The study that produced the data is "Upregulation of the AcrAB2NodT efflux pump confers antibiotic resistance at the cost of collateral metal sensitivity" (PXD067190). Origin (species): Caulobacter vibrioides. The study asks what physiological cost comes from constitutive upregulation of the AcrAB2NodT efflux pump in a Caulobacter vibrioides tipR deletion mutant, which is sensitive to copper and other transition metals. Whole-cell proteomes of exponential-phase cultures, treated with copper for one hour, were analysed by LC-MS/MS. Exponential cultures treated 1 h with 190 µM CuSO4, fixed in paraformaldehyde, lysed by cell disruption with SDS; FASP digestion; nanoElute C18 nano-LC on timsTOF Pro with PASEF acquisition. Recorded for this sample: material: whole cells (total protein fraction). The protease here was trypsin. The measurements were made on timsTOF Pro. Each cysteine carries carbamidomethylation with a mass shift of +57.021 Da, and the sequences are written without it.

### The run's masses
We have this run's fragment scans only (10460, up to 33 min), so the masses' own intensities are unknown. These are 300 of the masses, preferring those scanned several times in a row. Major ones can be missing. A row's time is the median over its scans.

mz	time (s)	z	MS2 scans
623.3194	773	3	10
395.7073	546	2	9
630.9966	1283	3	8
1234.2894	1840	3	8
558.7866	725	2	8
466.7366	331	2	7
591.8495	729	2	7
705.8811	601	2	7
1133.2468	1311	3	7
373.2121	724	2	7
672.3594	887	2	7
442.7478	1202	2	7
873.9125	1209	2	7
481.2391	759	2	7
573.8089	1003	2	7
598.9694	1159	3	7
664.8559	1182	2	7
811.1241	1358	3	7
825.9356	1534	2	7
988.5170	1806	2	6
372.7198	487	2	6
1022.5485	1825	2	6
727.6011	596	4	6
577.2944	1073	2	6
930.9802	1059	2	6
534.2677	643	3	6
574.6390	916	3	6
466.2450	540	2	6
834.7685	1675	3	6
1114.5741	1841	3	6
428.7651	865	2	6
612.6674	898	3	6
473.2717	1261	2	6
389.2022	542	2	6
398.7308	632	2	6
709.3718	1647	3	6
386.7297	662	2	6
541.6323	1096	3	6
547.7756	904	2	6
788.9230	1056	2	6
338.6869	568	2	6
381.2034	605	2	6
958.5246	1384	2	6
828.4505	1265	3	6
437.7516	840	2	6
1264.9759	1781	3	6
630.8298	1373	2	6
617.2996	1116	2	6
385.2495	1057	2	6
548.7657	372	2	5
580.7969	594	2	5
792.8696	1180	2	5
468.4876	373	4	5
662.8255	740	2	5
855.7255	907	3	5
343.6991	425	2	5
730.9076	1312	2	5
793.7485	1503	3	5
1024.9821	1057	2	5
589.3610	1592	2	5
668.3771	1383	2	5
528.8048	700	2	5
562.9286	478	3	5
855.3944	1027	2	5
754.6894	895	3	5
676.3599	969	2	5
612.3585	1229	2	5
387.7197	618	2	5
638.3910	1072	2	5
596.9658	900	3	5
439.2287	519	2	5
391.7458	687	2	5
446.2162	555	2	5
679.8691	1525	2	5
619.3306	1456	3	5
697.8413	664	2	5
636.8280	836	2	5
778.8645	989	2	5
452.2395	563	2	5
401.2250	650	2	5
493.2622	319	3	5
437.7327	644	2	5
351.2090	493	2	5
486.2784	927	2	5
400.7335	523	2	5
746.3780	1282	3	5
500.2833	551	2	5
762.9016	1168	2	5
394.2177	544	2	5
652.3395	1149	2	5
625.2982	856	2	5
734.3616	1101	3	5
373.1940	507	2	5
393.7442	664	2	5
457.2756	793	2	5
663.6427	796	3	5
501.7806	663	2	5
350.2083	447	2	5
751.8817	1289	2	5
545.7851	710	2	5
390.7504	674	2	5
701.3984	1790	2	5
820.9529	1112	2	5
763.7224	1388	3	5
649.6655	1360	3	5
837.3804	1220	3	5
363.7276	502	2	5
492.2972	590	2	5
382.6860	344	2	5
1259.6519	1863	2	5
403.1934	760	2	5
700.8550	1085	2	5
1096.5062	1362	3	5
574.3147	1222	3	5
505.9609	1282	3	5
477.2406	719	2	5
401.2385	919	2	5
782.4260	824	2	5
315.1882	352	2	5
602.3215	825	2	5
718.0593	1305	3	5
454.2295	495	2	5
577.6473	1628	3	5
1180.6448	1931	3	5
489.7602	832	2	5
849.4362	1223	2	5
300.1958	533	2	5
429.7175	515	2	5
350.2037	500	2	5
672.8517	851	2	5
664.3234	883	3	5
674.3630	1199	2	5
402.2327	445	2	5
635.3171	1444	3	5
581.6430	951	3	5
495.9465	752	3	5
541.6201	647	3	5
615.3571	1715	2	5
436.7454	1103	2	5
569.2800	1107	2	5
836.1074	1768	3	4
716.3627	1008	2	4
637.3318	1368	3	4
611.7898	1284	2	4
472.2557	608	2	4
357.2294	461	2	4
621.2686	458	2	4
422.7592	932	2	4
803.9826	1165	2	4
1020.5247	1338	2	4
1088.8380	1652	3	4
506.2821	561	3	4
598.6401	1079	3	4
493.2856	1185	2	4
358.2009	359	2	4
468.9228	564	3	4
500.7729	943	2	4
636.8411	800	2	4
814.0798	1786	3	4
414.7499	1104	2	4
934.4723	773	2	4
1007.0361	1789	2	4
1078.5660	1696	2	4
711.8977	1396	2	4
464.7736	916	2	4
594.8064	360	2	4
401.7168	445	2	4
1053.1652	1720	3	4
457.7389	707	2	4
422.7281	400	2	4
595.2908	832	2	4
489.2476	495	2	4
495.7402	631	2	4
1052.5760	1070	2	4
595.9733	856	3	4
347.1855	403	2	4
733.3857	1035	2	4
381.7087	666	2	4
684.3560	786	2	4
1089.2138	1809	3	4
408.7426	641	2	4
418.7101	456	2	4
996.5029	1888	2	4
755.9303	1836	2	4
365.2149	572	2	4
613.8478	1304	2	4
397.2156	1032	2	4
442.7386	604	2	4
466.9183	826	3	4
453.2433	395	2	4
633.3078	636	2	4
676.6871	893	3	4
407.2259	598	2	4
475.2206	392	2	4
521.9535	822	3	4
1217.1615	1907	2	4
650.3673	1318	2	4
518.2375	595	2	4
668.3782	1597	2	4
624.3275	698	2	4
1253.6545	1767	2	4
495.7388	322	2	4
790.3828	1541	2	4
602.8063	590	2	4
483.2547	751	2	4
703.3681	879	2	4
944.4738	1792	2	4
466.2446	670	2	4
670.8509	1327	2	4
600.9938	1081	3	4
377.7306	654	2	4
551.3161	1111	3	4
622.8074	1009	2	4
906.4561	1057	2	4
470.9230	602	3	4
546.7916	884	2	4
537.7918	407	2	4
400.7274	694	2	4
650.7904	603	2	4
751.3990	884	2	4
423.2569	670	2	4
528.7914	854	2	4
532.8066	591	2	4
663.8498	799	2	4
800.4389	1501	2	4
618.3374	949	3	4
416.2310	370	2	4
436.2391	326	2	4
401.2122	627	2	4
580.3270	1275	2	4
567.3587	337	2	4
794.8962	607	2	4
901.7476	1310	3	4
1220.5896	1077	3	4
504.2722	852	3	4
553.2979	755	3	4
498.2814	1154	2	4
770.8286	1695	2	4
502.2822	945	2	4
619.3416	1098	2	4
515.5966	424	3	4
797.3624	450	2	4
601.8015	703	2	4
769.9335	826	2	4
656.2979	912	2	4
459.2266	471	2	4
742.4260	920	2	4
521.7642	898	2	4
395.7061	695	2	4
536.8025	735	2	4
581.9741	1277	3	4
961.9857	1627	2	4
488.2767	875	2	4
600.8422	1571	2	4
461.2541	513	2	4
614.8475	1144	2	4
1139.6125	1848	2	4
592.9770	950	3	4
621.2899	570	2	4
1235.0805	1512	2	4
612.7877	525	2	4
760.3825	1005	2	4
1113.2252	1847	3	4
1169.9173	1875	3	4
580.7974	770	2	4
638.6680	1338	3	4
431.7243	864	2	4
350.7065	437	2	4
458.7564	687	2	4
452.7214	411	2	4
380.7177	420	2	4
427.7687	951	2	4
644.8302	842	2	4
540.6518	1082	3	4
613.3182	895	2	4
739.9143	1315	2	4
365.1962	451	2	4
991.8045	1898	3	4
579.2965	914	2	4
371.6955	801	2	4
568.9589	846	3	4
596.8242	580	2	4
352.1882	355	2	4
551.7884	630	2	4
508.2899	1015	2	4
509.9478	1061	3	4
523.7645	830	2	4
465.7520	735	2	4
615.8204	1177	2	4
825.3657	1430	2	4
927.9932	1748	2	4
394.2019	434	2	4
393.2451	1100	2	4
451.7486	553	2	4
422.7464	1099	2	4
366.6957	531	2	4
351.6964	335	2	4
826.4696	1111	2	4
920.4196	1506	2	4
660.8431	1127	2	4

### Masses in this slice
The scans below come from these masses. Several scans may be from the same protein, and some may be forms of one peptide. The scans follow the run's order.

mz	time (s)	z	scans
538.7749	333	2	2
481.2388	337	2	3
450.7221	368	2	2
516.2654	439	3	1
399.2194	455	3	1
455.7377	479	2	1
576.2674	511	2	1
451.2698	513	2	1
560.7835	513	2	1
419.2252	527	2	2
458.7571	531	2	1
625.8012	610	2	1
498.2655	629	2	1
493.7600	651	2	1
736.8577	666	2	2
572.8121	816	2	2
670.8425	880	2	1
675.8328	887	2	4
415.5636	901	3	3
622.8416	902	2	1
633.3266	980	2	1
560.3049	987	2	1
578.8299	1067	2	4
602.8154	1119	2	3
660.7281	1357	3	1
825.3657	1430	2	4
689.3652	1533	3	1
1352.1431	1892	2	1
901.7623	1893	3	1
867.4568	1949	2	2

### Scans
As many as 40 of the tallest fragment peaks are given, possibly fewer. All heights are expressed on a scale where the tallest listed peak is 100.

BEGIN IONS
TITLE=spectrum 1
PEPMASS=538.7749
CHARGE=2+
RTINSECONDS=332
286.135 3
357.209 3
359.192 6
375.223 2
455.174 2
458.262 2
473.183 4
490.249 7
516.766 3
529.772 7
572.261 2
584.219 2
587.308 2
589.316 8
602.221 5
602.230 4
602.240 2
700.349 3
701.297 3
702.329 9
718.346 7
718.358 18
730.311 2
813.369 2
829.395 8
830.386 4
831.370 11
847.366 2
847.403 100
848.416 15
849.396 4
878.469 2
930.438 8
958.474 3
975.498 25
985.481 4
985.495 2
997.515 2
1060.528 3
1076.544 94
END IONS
Rank 1: TKEEVDEVK - firm
Fragment ions:
- 847.403: y7
- 1076.544: parent
- 975.498: y8
- 718.358: y6
- 831.370: b7
- 702.329: b6
- 930.438: b8
- 589.316: y5
- 829.395: y7-H2O
- 529.772: parent-H2O²⁺
- 490.249: y4
- 359.192: b3
- 473.183: internal EEVD
- 700.349: y6-H2O
- 357.209: y3-H2O
- 958.474: y8-NH3
- 375.223: y3
- 587.308: b5
- 813.369: b7-H2O

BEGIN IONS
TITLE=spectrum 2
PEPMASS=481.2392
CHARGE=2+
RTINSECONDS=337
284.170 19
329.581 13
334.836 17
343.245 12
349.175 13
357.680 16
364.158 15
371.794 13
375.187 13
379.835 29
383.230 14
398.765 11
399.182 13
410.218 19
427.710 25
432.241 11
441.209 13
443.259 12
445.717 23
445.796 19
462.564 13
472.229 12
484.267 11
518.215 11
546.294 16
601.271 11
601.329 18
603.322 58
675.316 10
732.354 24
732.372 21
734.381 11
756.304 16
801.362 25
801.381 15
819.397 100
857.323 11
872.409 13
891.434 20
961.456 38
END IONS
Rank 1: AASETAFHK - firm
Fragment ions:
- 819.397: y7
- 603.322: y5
- 445.717: y8²⁺
- 284.170: y2
- 357.680: y6-H2O²⁺
- 801.381: y7-H2O
- 399.182: b8-H2O²⁺
- 472.229: parent-H2O²⁺
- 484.267: y4-H2O

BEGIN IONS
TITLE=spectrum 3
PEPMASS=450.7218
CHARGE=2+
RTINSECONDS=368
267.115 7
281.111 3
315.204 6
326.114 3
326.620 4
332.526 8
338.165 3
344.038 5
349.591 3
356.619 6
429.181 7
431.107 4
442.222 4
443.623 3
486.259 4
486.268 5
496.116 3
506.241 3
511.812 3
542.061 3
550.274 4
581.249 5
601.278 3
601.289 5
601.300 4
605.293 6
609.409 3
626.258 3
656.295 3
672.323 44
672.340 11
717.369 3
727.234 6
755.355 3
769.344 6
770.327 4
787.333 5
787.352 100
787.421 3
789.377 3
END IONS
Rank 1: IDADGNPAK - firm
Fragment ions:
- 787.352: y8
- 672.323: y7
- 769.344: y8-H2O
- 315.204: y3
- 486.268: y5
- 601.289: y6
- 770.327: y8-NH3

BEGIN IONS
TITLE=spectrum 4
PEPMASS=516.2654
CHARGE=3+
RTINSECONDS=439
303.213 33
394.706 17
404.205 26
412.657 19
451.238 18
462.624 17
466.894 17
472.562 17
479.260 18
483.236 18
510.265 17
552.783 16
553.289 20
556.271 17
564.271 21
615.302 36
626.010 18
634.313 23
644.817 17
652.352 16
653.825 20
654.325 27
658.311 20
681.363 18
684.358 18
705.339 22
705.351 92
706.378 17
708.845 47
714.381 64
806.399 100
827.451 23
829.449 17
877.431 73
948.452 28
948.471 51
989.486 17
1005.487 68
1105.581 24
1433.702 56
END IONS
Rank 1: IQSNVGAATADTDKR - firm
Fragment ions:
- 806.399: y7
- 705.351: y6
- 877.431: y8
- 1005.487: y10
- 1433.702: y14
- 948.471: y9
- 303.213: y2
- 634.313: y5
- 553.289: y11²⁺ isotope
- 510.265: parent-H2O³⁺
- 552.783: y11²⁺

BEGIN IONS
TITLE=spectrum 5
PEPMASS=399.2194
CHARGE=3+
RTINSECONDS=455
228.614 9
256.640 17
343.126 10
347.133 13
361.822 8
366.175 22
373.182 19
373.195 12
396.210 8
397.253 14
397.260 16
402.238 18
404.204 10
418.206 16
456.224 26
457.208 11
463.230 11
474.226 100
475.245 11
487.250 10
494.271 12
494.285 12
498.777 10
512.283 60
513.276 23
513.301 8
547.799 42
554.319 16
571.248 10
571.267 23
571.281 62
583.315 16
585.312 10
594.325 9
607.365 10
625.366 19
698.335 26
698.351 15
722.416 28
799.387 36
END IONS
Rank 1: TTRDPIDHIK - firm
Fragment ions:
- 474.226: b4
- 571.281: b5
- 512.283: y4
- 547.799: y9²⁺
- 799.387: b7
- 722.416: y6
- 456.224: b4-H2O
- 366.175: internal IDH
- 373.182: internal TRD
- 625.366: y5
- 397.253: y3
- 494.271: y4-H2O
- 457.208: b4-NH3
- 463.230: internal PIDH
- 607.365: y5-H2O
- 228.614: b4-H2O²⁺

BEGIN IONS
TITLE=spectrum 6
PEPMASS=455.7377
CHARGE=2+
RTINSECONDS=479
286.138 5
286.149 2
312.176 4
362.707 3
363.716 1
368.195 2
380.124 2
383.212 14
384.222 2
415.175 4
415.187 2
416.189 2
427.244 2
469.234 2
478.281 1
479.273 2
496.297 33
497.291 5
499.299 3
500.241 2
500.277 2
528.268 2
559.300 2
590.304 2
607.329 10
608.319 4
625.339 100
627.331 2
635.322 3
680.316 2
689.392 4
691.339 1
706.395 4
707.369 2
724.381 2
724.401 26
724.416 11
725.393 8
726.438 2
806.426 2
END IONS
Rank 1: DAVELAHR - firm
Fragment ions:
- 625.339: y5
- 496.297: y4
- 383.212: y3
- 724.416: y6
- 607.329: y5-H2O
- 286.138: b3
- 706.395: y6-H2O
- 312.176: y2
- 608.319: y5-NH3
- 362.707: y6²⁺
- 528.268: b5
- 415.187: b4
- 479.273: y4-NH3

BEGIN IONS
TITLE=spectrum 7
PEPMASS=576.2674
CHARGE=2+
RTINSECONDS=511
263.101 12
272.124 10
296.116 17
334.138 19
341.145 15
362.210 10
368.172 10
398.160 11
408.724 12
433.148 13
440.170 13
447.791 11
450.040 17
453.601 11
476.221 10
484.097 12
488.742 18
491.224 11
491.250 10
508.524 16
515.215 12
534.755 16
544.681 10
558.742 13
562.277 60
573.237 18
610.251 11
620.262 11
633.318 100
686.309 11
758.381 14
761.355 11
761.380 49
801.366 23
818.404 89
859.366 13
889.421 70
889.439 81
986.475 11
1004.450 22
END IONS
Rank 1: FDAGQAAETGGK - firm
Fragment ions:
- 633.318: y7
- 818.404: y9
- 889.439: y10
- 562.277: y6
- 761.380: y8
- 801.366: y9-NH3
- 1004.450: y11
- 334.138: b3
- 573.237: b6-NH3
- 263.101: b2
- 491.250: y5
- 362.210: y4
- 272.124: internal AAE

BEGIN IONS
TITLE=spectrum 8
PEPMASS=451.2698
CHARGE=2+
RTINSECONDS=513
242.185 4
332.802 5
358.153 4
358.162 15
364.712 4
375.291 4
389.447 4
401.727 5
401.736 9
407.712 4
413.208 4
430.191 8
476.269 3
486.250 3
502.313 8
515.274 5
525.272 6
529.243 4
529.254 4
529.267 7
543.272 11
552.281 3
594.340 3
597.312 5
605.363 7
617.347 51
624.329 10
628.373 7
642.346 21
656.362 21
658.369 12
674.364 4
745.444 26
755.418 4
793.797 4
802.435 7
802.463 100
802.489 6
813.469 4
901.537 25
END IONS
Rank 1: VGKDELLK - firm
Fragment ions:
- 802.463: y7
- 617.347: y5
- 745.444: y6
- 901.537: parent
- 642.346: b6
- 358.162: internal DEL
- 624.329: b6-H2O
- 401.736: y7²⁺
- 430.191: internal GKDE
- 529.267: b5
- 364.712: y6-NH3²⁺
- 755.418: b7
- 242.185: y2-H2O

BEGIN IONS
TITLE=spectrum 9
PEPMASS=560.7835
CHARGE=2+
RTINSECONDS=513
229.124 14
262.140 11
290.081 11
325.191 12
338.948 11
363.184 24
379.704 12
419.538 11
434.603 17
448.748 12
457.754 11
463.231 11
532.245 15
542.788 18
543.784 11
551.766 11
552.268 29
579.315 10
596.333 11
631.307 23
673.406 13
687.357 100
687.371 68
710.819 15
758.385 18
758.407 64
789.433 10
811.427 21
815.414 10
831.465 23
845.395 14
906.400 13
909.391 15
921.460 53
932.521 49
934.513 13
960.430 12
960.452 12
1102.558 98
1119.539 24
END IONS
Rank 1: QAYAPVQTDK - firm
Fragment ions:
- 687.371: y6
- 758.407: y7
- 921.460: y8
- 552.268: parent-NH3²⁺
- 363.184: y3
- 758.385: b7
- 379.704: y7²⁺
- 262.140: y2

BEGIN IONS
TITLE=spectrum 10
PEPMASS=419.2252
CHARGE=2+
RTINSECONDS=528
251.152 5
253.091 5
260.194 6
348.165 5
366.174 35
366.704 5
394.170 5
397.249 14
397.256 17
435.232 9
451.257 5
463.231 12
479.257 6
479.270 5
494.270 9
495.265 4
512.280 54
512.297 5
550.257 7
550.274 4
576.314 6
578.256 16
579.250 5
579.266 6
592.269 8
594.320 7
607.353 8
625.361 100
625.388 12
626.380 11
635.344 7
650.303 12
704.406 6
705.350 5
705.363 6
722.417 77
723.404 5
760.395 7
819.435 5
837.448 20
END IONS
Against scan 5, this peptide measures about 358.20 Da lighter. Shared peaks include scan 5's y3, y4, y5 and y6.
Rank 1: DPIDHIK - firm
Fragment ions:
- 625.361: y5
- 722.417: y6
- 512.280: y4
- 366.174: internal IDH
- 837.448: parent
- 397.256: y3
- 578.256: b5
- 463.231: internal PIDH
- 494.270: y4-H2O
- 607.353: y5-H2O
- 550.257: a5
- 479.257: internal IDHI
- 704.406: y6-H2O
- 260.194: y2
- 576.314: internal PIDHI
- 253.091: internal DH

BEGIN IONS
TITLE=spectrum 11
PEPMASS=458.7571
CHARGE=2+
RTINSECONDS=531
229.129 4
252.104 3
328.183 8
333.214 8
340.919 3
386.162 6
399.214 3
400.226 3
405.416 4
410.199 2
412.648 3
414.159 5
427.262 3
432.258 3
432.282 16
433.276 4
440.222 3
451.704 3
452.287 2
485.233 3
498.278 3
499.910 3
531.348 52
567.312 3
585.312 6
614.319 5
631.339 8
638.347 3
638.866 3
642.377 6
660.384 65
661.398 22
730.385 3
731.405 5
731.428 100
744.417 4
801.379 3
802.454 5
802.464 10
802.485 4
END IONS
Rank 1: GGAAEVVVSK - firm
Fragment ions:
- 731.428: y7
- 660.384: y6
- 531.348: y5
- 432.282: y4
- 802.464: y8
- 333.214: y3
- 328.183: internal EVV
- 386.162: b5
- 642.377: y6-H2O
- 485.233: b6

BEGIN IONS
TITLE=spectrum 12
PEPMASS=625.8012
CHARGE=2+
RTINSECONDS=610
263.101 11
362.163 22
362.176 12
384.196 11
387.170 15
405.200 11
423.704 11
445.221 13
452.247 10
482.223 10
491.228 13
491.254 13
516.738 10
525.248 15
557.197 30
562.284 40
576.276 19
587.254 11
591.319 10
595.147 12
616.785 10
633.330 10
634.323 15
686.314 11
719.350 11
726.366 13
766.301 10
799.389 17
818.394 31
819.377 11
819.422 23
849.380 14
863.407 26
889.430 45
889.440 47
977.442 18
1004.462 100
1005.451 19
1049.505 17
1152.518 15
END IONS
Compared with scan 7, the neutral mass is about 99.07 Da heavier. The peaks in common include scan 7's y5, y6, y7, y9, y10 and y11. Moved by the same mass: scan 7's b2 to 362.176 (b3 here).
Rank 1: VFDAGQAAETGGK - firm
Fragment ions:
- 1004.462: y11
- 889.440: y10
- 562.284: y6
- 818.394: y9
- 576.276: y12²⁺
- 491.254: y5
- 445.221: y10²⁺
- 362.176: b3
- 633.330: y7

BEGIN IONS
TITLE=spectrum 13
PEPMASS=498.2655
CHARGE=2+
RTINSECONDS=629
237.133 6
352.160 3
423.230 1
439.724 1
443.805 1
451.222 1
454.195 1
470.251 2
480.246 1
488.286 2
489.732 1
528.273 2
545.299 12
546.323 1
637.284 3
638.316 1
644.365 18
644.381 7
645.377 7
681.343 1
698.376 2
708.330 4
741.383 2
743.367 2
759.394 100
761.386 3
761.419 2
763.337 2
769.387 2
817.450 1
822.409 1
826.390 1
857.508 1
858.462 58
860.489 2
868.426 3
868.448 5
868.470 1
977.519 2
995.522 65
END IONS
Rank 1: HVDVGEALR - firm
Fragment ions:
- 759.394: y7
- 995.522: parent
- 858.462: y8
- 644.365: y6
- 545.299: y5
- 237.133: b2
- 708.330: b7
- 352.160: b3
- 637.284: b6
- 488.286: y4
- 741.383: y7-H2O
- 528.273: y5-NH3
- 451.222: b4
- 423.230: a4

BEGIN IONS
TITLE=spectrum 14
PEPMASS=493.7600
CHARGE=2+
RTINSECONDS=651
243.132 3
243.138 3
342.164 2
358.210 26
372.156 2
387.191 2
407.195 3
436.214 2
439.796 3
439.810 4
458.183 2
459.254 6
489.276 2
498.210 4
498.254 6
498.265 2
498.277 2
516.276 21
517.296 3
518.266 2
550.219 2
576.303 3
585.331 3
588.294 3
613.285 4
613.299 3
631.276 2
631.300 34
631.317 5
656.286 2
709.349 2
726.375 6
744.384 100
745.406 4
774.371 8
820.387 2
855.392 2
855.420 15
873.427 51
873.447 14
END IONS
Rank 1: IELDGTPNK - firm
Fragment ions:
- 744.384: y7
- 873.427: y8
- 631.300: y6
- 358.210: y3
- 516.276: y5
- 855.420: y8-H2O
- 459.254: y4
- 243.132: b2
- 613.299: y6-H2O
- 498.265: y5-H2O

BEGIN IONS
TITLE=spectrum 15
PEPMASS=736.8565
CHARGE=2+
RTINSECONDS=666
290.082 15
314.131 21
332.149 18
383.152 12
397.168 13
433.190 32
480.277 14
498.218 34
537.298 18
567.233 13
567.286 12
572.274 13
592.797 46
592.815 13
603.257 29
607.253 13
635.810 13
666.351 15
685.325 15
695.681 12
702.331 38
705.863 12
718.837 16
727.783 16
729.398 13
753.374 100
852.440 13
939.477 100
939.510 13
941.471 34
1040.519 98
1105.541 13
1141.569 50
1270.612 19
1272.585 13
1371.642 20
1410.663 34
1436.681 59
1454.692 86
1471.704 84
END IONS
Rank 1: TTETTSVSEGYAVK - firm
Fragment ions:
- 939.477: y9
- 753.374: y7
- 1040.519: y10
- 1141.569: y11
- 702.331: b7-H2O
- 433.190: b4
- 603.257: b6-H2O
- 314.131: b3-H2O
- 1371.642: y13
- 1270.612: y12
- 332.149: b3
- 537.298: y5
- 666.351: y6
- 480.277: y4
- 852.440: y8
- 635.810: y12²⁺

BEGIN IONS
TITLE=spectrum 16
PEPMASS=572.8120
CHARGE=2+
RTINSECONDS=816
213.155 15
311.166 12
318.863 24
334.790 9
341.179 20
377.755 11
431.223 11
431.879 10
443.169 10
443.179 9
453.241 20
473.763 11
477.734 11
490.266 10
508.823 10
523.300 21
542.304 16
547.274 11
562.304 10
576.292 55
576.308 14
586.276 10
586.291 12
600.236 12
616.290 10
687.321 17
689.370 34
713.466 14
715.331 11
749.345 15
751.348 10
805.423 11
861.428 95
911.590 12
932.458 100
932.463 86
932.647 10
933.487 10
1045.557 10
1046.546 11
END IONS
Rank 1: VLAGDISAAEAK - good
Fragment ions:
- 861.428: y9
- 932.463: y10
- 576.292: y6
- 689.370: y7
- 431.223: y9²⁺
- 1045.557: y11

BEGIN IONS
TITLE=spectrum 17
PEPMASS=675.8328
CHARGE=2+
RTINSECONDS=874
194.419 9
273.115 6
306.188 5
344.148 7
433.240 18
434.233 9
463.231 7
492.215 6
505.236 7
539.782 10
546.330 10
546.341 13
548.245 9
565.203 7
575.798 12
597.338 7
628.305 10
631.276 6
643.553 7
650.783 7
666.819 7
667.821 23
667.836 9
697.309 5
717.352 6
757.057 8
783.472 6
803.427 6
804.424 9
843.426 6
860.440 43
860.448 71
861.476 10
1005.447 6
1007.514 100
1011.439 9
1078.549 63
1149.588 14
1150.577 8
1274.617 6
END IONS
Rank 1: SNAAFGQELAGASK - firm
Fragment ions:
- 1007.514: y10
- 860.448: y9
- 1078.549: y11
- 433.240: y5
- 1149.588: y12
- 546.330: y6
- 539.782: y11²⁺
- 548.245: b6
- 666.819: parent-H2O²⁺
- 803.427: y8
- 273.115: b3
- 843.426: y9-NH3

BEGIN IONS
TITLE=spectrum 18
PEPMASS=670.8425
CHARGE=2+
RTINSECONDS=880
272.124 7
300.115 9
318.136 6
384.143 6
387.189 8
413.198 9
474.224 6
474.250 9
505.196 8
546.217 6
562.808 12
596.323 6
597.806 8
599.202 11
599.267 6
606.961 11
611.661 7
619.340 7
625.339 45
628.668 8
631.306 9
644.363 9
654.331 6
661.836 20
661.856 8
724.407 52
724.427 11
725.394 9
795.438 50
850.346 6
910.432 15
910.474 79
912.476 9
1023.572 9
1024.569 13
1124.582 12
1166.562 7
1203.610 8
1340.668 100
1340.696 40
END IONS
Rank 1: SETIDAVELAHR - firm
Fragment ions:
- 910.474: y8
- 724.407: y6
- 795.438: y7
- 625.339: y5
- 661.836: parent-H2O²⁺
- 562.808: y10²⁺
- 413.198: b4-H2O
- 1023.572: y9
- 300.115: b3-H2O
- 1166.562: b11
- 318.136: b3
- 599.267: b6-H2O

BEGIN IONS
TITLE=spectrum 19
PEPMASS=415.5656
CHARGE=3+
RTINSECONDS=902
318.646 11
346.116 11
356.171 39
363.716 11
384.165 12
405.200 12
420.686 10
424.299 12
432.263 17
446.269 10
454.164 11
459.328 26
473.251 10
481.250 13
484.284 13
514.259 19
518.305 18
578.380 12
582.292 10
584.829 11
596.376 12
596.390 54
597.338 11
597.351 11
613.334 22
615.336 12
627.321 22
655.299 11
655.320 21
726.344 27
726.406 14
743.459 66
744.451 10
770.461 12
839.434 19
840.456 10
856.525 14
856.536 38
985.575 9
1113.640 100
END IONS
Rank 1: MGAEIFHALKK - firm
Fragment ions:
- 1113.640: y10
- 743.459: y6
- 596.390: y5
- 356.171: internal FHA
- 856.536: y7
- 459.328: y4
- 484.284: y8-H2O²⁺
- 363.716: y6-NH3²⁺
- 985.575: y8

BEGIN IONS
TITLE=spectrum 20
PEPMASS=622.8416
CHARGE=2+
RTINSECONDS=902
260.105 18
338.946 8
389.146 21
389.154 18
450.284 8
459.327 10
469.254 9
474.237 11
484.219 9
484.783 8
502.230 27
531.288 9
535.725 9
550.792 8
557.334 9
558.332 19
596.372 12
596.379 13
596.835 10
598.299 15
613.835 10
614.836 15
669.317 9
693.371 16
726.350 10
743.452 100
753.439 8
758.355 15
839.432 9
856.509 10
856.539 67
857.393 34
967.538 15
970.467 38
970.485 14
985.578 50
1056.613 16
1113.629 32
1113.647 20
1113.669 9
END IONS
Same neutral mass as scan 19, in a different charge state and at about the same time. The peaks in common include that scan's y4, y5, y6, y7, y8 and y10.
Rank 1: MGAEIFHALKK - firm
Fragment ions:
- 743.452: y6
- 856.539: y7
- 985.578: y8
- 857.393: b8
- 1113.629: y10
- 502.230: b5
- 389.146: b4
- 260.105: b3
- 1056.613: y9
- 970.485: b9
- 596.379: y5
- 474.237: a5
- 459.327: y4
- 613.835: parent-H2O²⁺
- 469.254: internal IFHA
- 484.219: b5-H2O
- 484.783: y8-NH3²⁺

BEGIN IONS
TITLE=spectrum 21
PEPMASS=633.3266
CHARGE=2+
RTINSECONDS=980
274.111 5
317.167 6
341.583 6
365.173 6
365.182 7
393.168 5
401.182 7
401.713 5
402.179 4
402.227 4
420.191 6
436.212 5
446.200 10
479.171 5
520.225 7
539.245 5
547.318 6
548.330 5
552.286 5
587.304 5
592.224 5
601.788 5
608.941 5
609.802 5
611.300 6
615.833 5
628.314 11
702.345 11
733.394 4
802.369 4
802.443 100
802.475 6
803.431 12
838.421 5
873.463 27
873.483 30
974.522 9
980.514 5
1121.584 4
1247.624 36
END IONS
Rank 1: GSFTAPSALSATR - good
Fragment ions:
- 802.443: y8
- 873.483: y9
- 446.200: b5-H2O
- 974.522: y10
- 547.318: y5
- 552.286: y11-H2O²⁺
- 1121.584: y11

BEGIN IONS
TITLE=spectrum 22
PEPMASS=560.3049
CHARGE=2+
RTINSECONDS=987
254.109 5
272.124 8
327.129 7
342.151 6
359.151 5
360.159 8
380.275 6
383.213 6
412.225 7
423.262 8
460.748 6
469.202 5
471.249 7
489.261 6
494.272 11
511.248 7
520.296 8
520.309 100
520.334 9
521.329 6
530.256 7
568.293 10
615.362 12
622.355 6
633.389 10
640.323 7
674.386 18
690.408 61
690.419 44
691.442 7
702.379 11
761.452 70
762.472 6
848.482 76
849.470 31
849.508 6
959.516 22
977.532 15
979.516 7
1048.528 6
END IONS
Rank 1: AAESAGLPLYK - firm
Fragment ions:
- 520.309: y4
- 848.482: y8
- 761.452: y7
- 690.419: y6
- 959.516: y9-H2O
- 977.532: y9
- 633.389: y5
- 423.262: y3
- 272.124: b3
- 489.261: y9²⁺
- 254.109: b3-H2O
- 359.151: b4
- 469.202: b6-H2O

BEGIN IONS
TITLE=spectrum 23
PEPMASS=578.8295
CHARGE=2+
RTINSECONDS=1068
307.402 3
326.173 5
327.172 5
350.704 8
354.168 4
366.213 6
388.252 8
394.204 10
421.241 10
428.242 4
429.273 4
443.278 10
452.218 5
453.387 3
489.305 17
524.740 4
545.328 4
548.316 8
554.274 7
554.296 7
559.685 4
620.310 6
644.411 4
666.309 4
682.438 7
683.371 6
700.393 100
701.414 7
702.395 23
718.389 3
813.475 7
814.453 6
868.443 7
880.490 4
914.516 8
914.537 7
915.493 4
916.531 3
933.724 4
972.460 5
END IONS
Rank 1: ELTLPNTVAAK - firm
Fragment ions:
- 700.393: y7
- 489.305: y5
- 388.252: y4
- 350.704: y7²⁺
- 813.475: y8
- 554.296: internal PNTVAA
- 914.537: y9
- 683.371: y7-NH3
- 326.173: b3-H2O

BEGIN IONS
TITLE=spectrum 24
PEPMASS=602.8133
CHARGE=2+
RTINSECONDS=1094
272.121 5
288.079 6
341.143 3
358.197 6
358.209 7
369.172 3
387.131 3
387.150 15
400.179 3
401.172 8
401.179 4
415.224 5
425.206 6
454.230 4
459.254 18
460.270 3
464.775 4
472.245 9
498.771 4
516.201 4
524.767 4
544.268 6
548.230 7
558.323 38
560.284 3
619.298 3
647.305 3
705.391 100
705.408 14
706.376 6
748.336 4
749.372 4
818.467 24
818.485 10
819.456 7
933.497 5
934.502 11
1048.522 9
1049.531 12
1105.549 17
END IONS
Rank 1: VGDDLFVTNPK - firm
Fragment ions:
- 705.391: y6
- 558.323: y5
- 459.254: y4
- 1105.549: y10
- 387.150: b4
- 818.485: y7
- 1048.522: y9
- 358.209: y3
- 288.079: internal GDD
- 544.268: y10-H2O²⁺
- 272.121: b3
- 933.497: y8
- 524.767: y9²⁺
- 647.305: b6

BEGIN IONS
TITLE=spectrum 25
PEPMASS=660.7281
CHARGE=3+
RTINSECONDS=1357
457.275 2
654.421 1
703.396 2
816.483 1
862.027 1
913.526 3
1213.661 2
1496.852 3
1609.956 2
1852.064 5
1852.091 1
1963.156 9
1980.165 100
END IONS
Rank 1: KELLGIIGDKPITAAELAK - good
Fragment ions:
- 1980.165: parent
- 1496.852: y15
- 913.526: y9
- 1609.956: y16
- 1213.661: y12
- 457.275: y9²⁺
- 703.396: y7
- 816.483: y8
- 862.027: y17²⁺
- 1852.091: y18
- 654.421: b6

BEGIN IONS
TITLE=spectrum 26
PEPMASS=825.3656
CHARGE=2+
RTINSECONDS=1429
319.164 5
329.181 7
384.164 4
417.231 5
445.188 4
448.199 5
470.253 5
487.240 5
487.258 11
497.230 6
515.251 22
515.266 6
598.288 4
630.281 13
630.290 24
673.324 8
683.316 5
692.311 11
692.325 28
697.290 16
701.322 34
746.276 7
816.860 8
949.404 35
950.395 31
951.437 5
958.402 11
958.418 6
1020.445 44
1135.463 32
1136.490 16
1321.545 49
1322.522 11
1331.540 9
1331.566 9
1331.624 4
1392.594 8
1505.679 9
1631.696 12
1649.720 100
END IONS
Rank 1: SGLAWDAPCPFEDGK - firm
Fragment ions:
- 1649.720: parent
- 1321.545: y11
- 1020.445: y9
- 949.404: y8
- 701.322: b7
- 1135.463: y10
- 692.325: y6
- 630.290: b6
- 958.402: b9
- 1331.566: b12
- 1505.679: y13
- 1392.594: y12
- 816.860: parent-NH3²⁺
- 673.324: a7
- 746.276: internal PCPFED
- 329.181: b4
- 515.266: b5
- 683.316: b7-H2O
- 319.164: y3
- 448.199: y4

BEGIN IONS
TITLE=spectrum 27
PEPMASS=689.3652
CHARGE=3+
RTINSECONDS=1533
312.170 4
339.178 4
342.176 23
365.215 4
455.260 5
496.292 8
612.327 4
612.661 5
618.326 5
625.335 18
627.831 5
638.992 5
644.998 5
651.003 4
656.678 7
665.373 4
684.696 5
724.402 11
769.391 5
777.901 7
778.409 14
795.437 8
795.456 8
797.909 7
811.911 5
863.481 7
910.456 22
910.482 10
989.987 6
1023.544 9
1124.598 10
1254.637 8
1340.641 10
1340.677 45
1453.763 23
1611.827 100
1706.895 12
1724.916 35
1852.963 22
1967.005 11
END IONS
Against scan 18, this peptide measures about 725.40 Da heavier. The peaks in common include that scan's y5, y6, y7 and y8.
Rank 1: VNQIGTLSETIDAVELAHR - firm
Fragment ions:
- 1611.827: y15
- 1340.677: y12
- 1724.916: y16
- 342.176: b3
- 1453.763: y13
- 1852.963: y17
- 625.335: y5
- 778.409: y7-NH3
- 1706.895: y16-H2O
- 724.402: y6
- 1967.005: y18
- 1124.598: y10
- 910.482: y8
- 1023.544: y9
- 496.292: y4
- 795.437: b8-H2O
- 795.456: y7
- 1254.637: b12-NH3
- 797.909: y15-NH3²⁺
- 777.901: y14²⁺
- 769.391: y14-NH3²⁺
- 618.326: y11-H2O²⁺
- 455.260: b4
- 312.170: y2

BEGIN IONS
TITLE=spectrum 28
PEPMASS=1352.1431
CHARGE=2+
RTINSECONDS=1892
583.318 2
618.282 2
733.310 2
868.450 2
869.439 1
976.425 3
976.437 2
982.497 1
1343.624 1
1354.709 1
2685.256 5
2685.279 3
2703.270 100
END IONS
Rank 1: GVQQAVDAVNGEIFDALSGVDAEDQR - tentative
Fragment ions:
- 2703.270: parent
- 733.310: y6
- 618.282: y5
- 583.318: b6
- 868.450: b9
- 976.437: y9
- 982.497: b10
- 1343.624: parent-NH3²⁺

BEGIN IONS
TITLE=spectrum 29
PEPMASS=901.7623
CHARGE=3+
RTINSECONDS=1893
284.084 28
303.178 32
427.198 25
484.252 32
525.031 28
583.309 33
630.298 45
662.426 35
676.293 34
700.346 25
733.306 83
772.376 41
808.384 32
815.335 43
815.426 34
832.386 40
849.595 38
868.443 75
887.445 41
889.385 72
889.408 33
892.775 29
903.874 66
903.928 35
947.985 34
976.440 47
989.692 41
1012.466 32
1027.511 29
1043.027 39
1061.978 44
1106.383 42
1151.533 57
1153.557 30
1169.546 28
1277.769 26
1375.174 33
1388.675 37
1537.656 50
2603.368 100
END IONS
Rank 1: GVQQAVDAVNGEIFDALSGVDAEDQR - good
Fragment ions:
- 733.306: y6
- 868.443: b9
- 1151.533: b12-NH3
- 976.440: y9
- 832.386: y7
- 583.309: b6
- 889.408: y8
- 484.252: b5
- 303.178: y2

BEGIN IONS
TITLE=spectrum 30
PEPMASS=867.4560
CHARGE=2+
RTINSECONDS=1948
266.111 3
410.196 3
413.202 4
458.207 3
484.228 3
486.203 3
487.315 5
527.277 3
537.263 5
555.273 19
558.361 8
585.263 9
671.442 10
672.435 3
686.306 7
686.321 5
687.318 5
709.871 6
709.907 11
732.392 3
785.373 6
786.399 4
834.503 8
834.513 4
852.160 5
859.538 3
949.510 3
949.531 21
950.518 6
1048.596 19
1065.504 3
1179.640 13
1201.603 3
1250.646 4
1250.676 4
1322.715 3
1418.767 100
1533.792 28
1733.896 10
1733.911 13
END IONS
Rank 1: SLDPAAMVDYLAGLVAK - firm
Fragment ions:
- 1418.767: y14
- 1533.792: y15
- 949.531: y9
- 555.273: b6
- 1048.596: y10
- 1733.911: parent
- 1179.640: y11
- 671.442: y7
- 558.361: y6
- 785.373: b8
- 487.315: y5
- 537.263: b6-H2O
- 686.321: b7
- 1250.676: y12
- 413.202: b4
- 834.513: y8
- 527.277: a6

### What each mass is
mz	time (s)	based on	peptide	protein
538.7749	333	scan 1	TKEEVDEVK	pdhA
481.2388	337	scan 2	AASETAFHK	pdhA
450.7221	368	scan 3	IDADGNPAK	Peptidase, M16 family (Q9A579)
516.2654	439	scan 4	IQSNVGAATADTDKR	TonB-dependent receptor (Q9A7E5)
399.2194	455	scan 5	TTRDPIDHIK	pdhA
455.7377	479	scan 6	DAVELAHR	eno
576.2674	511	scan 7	FDAGQAAETGGK	Peptidase, M16 family (Q9A579)
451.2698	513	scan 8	VGKDELLK	pdhA
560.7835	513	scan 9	QAYAPVQTDK	Peptidase, M16 family (Q9A579)
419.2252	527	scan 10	DPIDHIK	pdhA
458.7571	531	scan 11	GGAAEVVVSK	hpf
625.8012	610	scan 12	VFDAGQAAETGGK	Peptidase, M16 family (Q9A579)
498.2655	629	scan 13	HVDVGEALR	hpf
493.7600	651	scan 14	IELDGTPNK	eno
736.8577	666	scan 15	TTETTSVSEGYAVK	Curli production assembly/transport component csgg (Q9A6H1)
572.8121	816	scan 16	VLAGDISAAEAK	Peptidase, M16 family (Q9A579)
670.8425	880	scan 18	SETIDAVELAHR	eno
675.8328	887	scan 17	SNAAFGQELAGASK	diguanylate cyclase (Q9A776)
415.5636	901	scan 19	MGAEIFHALKK	eno
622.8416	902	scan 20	MGAEIFHALKK	eno
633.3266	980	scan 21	GSFTAPSALSATR	TonB-dependent receptor (Q9A7E5)
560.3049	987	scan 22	AAESAGLPLYK	eno
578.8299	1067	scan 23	ELTLPNTVAAK	TonB-dependent receptor (Q9A7E5)
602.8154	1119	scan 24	VGDDLFVTNPK	eno
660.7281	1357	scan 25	KELLGIIGDKPITAAELAK	Peptidase, M16 family (Q9A579)
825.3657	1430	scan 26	SGLAWDAPCPFEDGK	purM
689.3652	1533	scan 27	VNQIGTLSETIDAVELAHR	eno
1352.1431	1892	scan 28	GVQQAVDAVNGEIFDALSGVDAEDQR (uncertain)	eno, if the peptide is right
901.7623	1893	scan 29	GVQQAVDAVNGEIFDALSGVDAEDQR	eno
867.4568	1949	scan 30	SLDPAAMVDYLAGLVAK	eno

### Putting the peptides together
- Scans 1, 2, 5, 8 and 10: 5 peptides of Pyruvate dehydrogenase E1 component subunit alpha (pdhA, A0A290MWA9). These scans cover residues 23-30, 205-213 and 273-291 of its 343 residues.
- Scans 3, 7, 9, 12, 16 and 25: 6 peptides of Peptidase, M16 family (CC_2578, Q9A579). These scans cover residues 241-252, 522-534, 793-802, 812-830 and 919-927 of its 927 residues.
- Scans 4, 21 and 23: 3 peptides of TonB-dependent receptor (CC_1778, Q9A7E5). These scans cover residues 79-91, 481-495 and 664-674 of its 732 residues.
- Scans 6, 14, 18, 19, 20, 22, 24, 27, 29 and 30: 9 peptides of Enolase (eno, Q9A7J9). These scans cover residues 63-88, 95-103, 122-132, 181-191, 262-278, 310-320 and 338-356 of its 426 residues. Scan 28 may belong here too.
- Scans 11 and 13: 2 peptides of Ribosome hibernation promoting factor (hpf, A0A258CQD6). These scans cover residues 9-17 and 35-44 of its 210 residues.